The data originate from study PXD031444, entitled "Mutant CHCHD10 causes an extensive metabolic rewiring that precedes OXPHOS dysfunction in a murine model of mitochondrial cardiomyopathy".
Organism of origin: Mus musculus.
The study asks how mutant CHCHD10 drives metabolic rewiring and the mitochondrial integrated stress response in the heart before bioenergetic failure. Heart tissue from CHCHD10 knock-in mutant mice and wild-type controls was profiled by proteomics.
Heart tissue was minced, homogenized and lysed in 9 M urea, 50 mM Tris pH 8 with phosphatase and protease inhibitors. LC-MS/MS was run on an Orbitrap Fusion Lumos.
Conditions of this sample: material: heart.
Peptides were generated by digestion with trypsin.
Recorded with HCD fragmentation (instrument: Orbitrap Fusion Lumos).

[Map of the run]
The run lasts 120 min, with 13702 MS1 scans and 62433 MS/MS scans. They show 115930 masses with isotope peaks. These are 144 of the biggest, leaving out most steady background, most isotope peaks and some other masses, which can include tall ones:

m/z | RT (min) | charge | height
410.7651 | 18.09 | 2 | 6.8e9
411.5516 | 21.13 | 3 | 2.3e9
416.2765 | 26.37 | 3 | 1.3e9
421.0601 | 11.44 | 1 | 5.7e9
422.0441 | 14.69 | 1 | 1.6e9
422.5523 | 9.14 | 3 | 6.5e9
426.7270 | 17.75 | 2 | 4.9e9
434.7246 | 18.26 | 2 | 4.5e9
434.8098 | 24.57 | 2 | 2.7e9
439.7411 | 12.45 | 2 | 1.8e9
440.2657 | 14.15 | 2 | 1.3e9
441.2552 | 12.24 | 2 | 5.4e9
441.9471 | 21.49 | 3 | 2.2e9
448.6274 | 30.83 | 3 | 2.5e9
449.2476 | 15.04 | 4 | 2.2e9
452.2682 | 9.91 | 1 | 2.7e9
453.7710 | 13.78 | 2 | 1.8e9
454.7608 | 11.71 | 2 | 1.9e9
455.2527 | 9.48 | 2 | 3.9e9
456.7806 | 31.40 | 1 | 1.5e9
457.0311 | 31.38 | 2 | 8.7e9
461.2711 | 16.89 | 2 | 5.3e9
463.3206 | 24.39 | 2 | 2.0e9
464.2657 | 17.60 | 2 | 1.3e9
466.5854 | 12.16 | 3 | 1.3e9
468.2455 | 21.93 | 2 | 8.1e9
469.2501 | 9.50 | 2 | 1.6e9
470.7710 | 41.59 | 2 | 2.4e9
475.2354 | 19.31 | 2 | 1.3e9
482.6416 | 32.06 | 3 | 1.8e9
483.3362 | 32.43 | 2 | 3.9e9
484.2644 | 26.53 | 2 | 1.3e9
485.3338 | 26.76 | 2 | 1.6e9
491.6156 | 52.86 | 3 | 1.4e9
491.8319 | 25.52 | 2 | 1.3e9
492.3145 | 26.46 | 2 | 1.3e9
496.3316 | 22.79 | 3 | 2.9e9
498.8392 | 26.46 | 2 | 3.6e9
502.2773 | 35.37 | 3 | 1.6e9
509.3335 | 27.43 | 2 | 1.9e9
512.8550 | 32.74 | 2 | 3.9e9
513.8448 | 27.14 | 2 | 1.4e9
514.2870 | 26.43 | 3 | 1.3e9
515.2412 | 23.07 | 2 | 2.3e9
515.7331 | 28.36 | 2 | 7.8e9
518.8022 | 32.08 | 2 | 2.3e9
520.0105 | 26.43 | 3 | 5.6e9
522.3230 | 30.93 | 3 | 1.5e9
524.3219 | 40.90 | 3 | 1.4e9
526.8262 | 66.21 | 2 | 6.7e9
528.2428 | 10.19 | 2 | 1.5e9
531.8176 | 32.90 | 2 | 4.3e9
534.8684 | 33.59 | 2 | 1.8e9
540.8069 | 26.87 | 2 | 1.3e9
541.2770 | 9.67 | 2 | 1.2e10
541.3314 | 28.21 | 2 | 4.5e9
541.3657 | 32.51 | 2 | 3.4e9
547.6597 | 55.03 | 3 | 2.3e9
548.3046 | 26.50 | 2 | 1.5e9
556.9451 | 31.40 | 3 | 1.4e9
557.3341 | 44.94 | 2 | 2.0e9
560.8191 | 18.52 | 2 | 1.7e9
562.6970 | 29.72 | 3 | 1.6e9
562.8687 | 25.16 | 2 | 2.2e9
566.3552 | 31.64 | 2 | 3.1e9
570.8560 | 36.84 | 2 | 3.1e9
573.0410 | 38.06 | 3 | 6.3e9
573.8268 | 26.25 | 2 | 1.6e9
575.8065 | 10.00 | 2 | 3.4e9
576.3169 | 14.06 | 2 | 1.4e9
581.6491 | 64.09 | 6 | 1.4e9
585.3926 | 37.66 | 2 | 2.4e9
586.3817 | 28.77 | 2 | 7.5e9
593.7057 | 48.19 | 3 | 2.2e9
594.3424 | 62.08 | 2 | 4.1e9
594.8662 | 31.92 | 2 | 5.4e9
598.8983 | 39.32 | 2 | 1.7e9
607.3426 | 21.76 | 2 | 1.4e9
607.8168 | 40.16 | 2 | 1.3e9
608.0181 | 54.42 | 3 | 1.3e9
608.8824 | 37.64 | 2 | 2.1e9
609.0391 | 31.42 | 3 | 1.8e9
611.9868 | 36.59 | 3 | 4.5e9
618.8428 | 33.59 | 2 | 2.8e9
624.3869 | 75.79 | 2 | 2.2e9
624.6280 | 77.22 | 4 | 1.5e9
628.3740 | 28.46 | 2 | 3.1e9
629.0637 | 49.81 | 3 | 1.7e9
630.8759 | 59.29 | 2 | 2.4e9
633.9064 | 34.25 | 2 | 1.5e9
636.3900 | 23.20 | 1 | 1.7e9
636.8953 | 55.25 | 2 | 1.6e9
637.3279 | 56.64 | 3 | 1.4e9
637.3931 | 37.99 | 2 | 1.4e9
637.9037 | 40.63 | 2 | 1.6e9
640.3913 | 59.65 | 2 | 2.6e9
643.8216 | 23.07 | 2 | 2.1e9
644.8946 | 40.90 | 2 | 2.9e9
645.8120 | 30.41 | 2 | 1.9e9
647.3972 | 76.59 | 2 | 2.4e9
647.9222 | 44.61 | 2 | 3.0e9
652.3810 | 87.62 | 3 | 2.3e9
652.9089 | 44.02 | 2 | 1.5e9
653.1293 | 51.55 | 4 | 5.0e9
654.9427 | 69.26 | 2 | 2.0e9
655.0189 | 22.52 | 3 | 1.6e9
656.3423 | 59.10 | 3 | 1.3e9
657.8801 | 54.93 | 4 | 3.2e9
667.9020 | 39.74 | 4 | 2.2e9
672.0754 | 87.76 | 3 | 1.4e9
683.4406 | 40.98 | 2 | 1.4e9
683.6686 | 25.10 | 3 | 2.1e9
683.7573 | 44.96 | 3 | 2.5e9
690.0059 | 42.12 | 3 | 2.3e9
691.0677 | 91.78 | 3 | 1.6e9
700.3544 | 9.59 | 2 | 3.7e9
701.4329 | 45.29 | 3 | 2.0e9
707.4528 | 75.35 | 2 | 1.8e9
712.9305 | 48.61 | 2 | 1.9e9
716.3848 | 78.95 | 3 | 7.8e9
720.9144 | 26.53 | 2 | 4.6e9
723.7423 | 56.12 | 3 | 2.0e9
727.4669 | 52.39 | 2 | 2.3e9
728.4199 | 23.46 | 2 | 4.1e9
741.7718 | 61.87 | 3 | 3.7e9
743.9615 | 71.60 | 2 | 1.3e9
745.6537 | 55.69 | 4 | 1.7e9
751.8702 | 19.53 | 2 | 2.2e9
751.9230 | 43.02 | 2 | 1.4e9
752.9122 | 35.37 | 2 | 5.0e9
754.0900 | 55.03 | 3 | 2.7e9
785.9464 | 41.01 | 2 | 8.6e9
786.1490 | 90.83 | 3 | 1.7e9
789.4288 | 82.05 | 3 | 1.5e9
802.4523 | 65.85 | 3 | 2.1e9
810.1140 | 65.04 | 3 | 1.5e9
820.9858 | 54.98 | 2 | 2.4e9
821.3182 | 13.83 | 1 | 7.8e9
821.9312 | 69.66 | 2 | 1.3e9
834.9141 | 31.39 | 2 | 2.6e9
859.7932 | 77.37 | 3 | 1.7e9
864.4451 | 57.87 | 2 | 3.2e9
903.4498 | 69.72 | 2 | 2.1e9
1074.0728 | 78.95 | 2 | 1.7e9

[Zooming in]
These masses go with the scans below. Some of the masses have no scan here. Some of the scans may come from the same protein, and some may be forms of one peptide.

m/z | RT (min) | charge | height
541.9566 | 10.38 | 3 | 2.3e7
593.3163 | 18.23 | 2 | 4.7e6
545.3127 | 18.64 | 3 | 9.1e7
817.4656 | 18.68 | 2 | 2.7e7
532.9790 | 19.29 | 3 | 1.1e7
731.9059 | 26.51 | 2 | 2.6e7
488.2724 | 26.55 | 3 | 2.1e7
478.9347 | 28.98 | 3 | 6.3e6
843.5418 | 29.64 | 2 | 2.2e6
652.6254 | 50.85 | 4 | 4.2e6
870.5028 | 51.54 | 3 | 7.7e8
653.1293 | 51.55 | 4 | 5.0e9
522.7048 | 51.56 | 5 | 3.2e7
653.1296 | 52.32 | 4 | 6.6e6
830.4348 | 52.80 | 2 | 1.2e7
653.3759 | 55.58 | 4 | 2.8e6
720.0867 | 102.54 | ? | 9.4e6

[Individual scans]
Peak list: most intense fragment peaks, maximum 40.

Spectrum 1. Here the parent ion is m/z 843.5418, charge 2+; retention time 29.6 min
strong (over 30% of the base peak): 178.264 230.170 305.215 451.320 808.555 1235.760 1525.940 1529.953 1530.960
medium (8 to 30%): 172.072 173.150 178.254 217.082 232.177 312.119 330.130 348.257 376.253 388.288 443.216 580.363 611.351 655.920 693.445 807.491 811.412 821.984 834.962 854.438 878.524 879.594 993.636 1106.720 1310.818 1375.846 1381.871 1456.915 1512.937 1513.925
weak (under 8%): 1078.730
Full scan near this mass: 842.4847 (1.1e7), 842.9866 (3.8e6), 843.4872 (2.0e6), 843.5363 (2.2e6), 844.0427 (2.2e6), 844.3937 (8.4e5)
Call: [TMTpro]-AK[TMTpro]ANLEK[TMTpro] - confident, 99%
Source protein: Myosin-6 (Myh6, Q02566) (or a close relative)
What each peak is:
mz,ion
451.32,y1+
1235.76,b6+
305.22,intact tag
808.56,b2+
993.64,b4+
878.52,y5+
879.59,b3+
1106.72,b5+
376.25,b1+
580.36,y2+
807.49,y4+
693.45,y3+
348.26,a1+
655.92,y6++
1078.73,a5+

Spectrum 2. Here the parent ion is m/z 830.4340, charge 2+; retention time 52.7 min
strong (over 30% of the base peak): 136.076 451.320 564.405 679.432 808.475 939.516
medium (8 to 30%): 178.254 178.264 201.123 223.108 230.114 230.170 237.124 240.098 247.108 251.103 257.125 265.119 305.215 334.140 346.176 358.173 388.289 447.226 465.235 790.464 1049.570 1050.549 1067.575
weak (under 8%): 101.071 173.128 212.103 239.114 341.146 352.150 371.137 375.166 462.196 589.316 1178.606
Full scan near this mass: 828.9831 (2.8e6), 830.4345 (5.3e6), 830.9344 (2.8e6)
Call: LSYTQQMEDLK[TMTpro] - confident, 99%
Source protein: Myosin-6 (Myh6, Q02566)
What each peak is:
mz,ion
451.32,y1+
564.41,y2+
136.08,imm(Y)
939.52,y5+
808.48,y4+
679.43,y3+
230.11,TQ internal
1067.58,y6+
1050.55,y6-NH3+
346.18,b3-H2O+
334.14,SYT-H2O internal
790.46,y4-H2O+
358.17,TQQ internal
305.22,intact tag
257.13,QQ internal
447.23,b4-H2O+
223.11,SY-CO internal
465.24,b4+
265.12,YT internal
1049.57,y6-H2O+
237.12,YT-CO internal
201.12,b2+
251.10,SY internal
247.11,YT-H2O internal
1178.61,y7-NH3+
589.32,y7-H2O++
101.07,imm(Q)
352.15,SYT internal
173.13,a2+
212.10,TQ-H2O internal

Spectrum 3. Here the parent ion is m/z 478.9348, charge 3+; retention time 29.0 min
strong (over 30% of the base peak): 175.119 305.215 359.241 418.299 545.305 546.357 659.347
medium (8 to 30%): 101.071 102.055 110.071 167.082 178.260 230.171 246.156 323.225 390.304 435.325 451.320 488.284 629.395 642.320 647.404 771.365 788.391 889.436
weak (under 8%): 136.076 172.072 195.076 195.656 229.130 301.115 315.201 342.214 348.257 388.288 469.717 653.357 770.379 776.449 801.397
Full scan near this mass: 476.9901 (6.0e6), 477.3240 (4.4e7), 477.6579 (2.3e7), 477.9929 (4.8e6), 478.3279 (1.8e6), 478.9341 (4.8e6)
Call: [TMTpro]-LQTENGELAR - confident, 99%
Source protein: Myosin-6 (Myh6, Q02566)
What each peak is:
mz,ion
418.30,b1+
659.35,y6+
546.36,b2+
305.22,intact tag
545.31,y5+
175.12,y1+
359.24,y3+
390.30,a1+
102.06,imm(E)
642.32,y6-NH3+
629.40,b3-H2O+
246.16,y2+
647.40,b3+
788.39,y7+
101.07,imm(Q)
771.37,y7-NH3+
488.28,y4+
889.44,y8+
229.13,y2-NH3+
770.38,y7-H2O+
301.12,ENG internal
776.45,b4+
342.21,y3-NH3+
172.07,NG internal

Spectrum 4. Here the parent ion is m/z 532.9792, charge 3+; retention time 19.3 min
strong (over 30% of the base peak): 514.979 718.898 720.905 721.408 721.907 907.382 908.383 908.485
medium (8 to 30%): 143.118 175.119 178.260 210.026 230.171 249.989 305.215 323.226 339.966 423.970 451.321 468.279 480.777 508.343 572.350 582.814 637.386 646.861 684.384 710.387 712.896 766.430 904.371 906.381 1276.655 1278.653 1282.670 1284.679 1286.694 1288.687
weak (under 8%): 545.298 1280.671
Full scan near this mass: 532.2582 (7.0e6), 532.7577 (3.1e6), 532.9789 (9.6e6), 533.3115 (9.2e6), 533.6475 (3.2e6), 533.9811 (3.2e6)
Call: [TMTpro]-RQLEEEGK[TMTpro] - probable, 90%
Source protein: Myosin-6 (Myh6, Q02566)
What each peak is:
mz,ion
508.34,y2+
572.35,b2-NH3+
637.39,y3+
766.43,y4+
451.32,y1+
305.22,intact tag
480.78,b5++
545.30,b6++

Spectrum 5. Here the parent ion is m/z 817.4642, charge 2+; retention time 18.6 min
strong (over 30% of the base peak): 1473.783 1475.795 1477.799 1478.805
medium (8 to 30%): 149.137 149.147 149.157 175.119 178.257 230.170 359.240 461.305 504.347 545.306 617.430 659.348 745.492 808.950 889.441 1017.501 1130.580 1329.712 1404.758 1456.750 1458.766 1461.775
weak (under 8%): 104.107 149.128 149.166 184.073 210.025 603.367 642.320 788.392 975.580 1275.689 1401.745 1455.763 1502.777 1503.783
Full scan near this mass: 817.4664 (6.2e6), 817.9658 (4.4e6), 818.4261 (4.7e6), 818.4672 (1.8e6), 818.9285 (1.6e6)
Against scan 3, the neutral mass is about 199.13 Da heavier. Recurring here: that scan's y1+, y3+, y5+, y6+, y7+ and y8+. Moved by the same mass: that scan's b1+ to 617.43 (b3+ here), b2+ to 745.49 (b4+ here), b4+ to 975.58 (b6+ here).
Call: AK[TMTpro]LQTENGELAR - confident, 99%
Source protein: Myosin-6 (Myh6, Q02566)
What each peak is:
mz,ion
175.12,y1+
659.35,y6+
359.24,y3+
1130.58,y10+
504.35,b2+
889.44,y8+
745.49,b4+
617.43,b3+
545.31,y5+
808.95,p-NH3++
1017.50,y9+
642.32,y6-NH3+
788.39,y7+
1275.69,b9+
975.58,b6+

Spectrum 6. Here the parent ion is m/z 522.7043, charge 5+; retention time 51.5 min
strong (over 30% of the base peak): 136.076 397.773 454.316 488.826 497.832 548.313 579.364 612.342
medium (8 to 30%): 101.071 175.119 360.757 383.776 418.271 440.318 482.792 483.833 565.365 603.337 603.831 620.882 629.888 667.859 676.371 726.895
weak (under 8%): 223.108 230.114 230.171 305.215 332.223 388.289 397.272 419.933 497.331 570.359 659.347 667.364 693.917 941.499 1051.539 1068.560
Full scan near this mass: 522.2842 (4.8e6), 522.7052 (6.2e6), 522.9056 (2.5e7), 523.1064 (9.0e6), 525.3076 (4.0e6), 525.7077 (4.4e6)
Call: [TMTpro]-GK[TMTpro]LSYTQQMEDLK[TMTpro]R - confident, 99%
Source protein: Myosin-6 (Myh6, Q02566)
What each peak is:
mz,ion
497.83,b4++
136.08,imm(Y)
397.77,b2++
454.32,b3++
488.83,b4-H2O++
579.36,b5++
612.34,y7++
548.31,y6++
667.86,y8-NH3++
603.83,y7-NH3++
360.76,y3++
676.37,y8++
620.88,b6-H2O++
482.79,y5++
629.89,b6++
175.12,y1+
603.34,y7-H2O++
726.90,y9++
418.27,y4++
101.07,imm(Q)
305.22,intact tag
570.36,b5-H2O++
230.11,TQ internal
693.92,b7++
667.36,y8-H2O++

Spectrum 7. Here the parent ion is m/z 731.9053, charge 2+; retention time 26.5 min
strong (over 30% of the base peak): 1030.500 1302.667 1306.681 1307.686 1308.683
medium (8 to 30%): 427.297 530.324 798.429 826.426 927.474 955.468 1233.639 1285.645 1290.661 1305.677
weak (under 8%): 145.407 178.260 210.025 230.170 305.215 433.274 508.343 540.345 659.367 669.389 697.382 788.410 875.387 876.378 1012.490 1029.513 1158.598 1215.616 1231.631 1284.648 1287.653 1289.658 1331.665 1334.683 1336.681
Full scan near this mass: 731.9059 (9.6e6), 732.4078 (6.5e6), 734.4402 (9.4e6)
Call: [TMTpro]-QLEEEGK[TMTpro] and a sodium ion in place of a proton (+21.982 Da), position not fixed by the fragments - possible, 40%; else none of these - possible, 60%
Source protein: Myosin-6 (Myh6, Q02566), if the peptide is right
What each peak is:
mz,ion
955.47,b5+
927.47,a5+
788.41,y4+
659.37,y3+
305.22,intact tag
433.27,b1+
1012.49,b6+
508.34,y2+

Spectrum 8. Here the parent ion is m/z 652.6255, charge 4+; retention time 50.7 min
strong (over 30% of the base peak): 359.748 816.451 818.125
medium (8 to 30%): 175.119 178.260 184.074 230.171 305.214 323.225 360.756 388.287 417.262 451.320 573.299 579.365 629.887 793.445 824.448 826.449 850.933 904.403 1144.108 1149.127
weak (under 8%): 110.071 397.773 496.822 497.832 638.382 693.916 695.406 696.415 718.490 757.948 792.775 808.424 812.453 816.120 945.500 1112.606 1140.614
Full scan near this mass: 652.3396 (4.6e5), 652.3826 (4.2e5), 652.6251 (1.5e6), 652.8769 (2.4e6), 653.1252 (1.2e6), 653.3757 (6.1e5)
Call: [TMTpro]-GK[TMTpro]LSYTQQM[Oxidation]ED[Dehydrated]LK[TMTpro]R - possible, 50%; else [TMTpro]-GK[TMTpro]LSYTQQM[Oxidation]E[Dehydrated]DLK[TMTpro]R - possible, 40%
Too few site-determining ions to place the modification firmly.
Source protein: Myosin-6 (Myh6, Q02566)
What each peak is under the best match:
mz,ion
360.76,y3++
175.12,y1+
305.21,intact tag
850.93,y11++
579.37,b5++
629.89,b6++
693.92,b7++
497.83,b4++
757.95,b8++
397.77,b2++

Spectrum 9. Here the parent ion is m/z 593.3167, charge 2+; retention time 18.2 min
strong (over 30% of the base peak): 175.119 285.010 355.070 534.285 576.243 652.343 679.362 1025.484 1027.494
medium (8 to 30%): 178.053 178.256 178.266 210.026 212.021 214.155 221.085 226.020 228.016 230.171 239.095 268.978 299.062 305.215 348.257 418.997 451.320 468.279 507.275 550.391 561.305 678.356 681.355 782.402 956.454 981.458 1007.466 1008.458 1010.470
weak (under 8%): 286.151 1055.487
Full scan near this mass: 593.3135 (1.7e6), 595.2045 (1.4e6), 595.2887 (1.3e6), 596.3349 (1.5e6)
Call: [TMTpro]-NDFTTQR - probable, 95%
Source protein: Myosin-6 (Myh6, Q02566)
What each peak is:
mz,ion
652.34,y5+
175.12,y1+
534.29,b2+
305.22,intact tag
782.40,b4+
681.36,b3+
286.15,y2-NH3+

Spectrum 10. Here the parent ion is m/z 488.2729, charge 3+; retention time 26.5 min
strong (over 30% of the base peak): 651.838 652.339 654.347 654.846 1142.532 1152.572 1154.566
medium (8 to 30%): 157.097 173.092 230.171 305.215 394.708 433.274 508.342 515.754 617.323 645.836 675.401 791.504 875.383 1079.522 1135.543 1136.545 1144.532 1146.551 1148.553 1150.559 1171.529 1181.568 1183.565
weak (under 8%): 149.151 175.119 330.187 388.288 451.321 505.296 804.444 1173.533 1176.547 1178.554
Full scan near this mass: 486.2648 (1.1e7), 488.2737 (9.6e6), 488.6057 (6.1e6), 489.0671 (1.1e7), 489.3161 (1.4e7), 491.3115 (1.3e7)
Call: [TMTpro]-QLEEEGK[TMTpro], carrying a sodium ion in place of a proton (+21.982 Da) at an undetermined site - possible, 40%; else none of these - possible, 60%
Source protein: Myosin-6 (Myh6, Q02566), if the peptide is right
What each peak is:
mz,ion
675.40,b3+
433.27,b1+
394.71,y4++
305.22,intact tag
508.34,y2+
451.32,y1+
330.19,y3++
804.44,b4+

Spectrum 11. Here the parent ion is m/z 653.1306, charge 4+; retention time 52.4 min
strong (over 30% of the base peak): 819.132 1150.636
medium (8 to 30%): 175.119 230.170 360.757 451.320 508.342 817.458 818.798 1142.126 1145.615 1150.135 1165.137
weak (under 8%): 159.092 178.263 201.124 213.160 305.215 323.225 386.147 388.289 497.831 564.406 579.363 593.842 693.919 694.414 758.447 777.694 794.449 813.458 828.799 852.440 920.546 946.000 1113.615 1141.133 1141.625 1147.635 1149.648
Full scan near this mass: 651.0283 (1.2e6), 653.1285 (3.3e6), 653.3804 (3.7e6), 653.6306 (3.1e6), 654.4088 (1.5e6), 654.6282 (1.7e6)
Same neutral mass as scan 6, in a different charge state. Shared peaks include scan 6's b4++, b5++, b7++, y1+ and y3++.
Call: [TMTpro]-GK[TMTpro]LSYTQQMEDLK[TMTpro]R - probable, 90%
Source protein: Myosin-6 (Myh6, Q02566)
What each peak is:
mz,ion
360.76,y3++
175.12,y1+
305.22,intact tag
497.83,b4++
693.92,b7++
579.36,b5++

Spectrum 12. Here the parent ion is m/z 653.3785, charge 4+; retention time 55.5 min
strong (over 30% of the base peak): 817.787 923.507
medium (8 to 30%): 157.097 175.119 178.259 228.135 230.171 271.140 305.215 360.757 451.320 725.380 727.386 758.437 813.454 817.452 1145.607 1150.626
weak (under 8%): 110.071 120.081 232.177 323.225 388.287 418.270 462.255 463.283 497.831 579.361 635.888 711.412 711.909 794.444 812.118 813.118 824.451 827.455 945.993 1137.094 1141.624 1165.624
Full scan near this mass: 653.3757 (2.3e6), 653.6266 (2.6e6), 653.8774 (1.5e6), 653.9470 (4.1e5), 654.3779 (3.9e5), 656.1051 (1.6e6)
Call: [TMTpro]-GK[TMTpro]LSYTQ[Deamidated]QMEDLK[TMTpro]R - unlikely, 30%; else [TMTpro]-GK[TMTpro]LSYTQQ[Deamidated]MEDLK[TMTpro]R - unlikely, 30%; else none of these - possible, 40%
Too few site-determining ions to place the modification firmly.
Source protein: Myosin-6 (Myh6, Q02566), if the peptide is right
What each peak is under the best match:
mz,ion
360.76,y3++
175.12,y1+
727.39,y9++
758.44,b8++
305.22,intact tag
945.99,b11++
418.27,y4++
579.36,b5++
497.83,b4++

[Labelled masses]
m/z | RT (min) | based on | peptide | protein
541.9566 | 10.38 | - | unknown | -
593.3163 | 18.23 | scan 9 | [TMTpro]-NDFTTQR | Myh6
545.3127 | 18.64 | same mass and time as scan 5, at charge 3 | AK[TMTpro]LQTENGELAR | Myh6
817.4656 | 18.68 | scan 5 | AK[TMTpro]LQTENGELAR | Myh6
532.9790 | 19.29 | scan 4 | [TMTpro]-RQLEEEGK[TMTpro] | Myh6
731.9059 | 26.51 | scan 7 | [TMTpro]-QLEEEGK[TMTpro] with a sodium ion in place of a proton (+21.982 Da); the site is not settled (only a guess) | Myh6, if the peptide is right
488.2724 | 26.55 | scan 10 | [TMTpro]-QLEEEGK[TMTpro] plus a sodium ion in place of a proton (+21.982 Da), site not determined (only a guess) | Myh6, if the peptide is right
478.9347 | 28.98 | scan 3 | [TMTpro]-LQTENGELAR | Myh6
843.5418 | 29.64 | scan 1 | [TMTpro]-AK[TMTpro]ANLEK[TMTpro] | Myh6 (or a close relative)
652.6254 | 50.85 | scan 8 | [TMTpro]-GK[TMTpro]LSYTQQM[Oxidation]ED[Dehydrated]LK[TMTpro]R (site uncertain) | Myh6
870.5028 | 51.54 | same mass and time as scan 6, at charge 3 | [TMTpro]-GK[TMTpro]LSYTQQMEDLK[TMTpro]R | Myh6
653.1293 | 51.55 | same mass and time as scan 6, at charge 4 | [TMTpro]-GK[TMTpro]LSYTQQMEDLK[TMTpro]R | Myh6
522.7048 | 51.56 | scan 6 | [TMTpro]-GK[TMTpro]LSYTQQMEDLK[TMTpro]R | Myh6
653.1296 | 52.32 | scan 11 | [TMTpro]-GK[TMTpro]LSYTQQMEDLK[TMTpro]R | Myh6
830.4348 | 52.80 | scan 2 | LSYTQQMEDLK[TMTpro] | Myh6
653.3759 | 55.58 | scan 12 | [TMTpro]-GK[TMTpro]LSYTQ[Deamidated]QMEDLK[TMTpro]R (only a guess) | Myh6, if the peptide is right
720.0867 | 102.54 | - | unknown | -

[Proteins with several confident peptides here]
- Scans 1, 2, 3, 4, 5, 6, 8, 9 and 11: 7 peptides of Myosin-6 (Myh6, Q02566). These scans cover residues 1243-1249, 1273-1291 and 1306-1326 of its 1938 residues. 1 of the peptides could also come from a close relative. Scans 7, 10 and 12 may belong here too.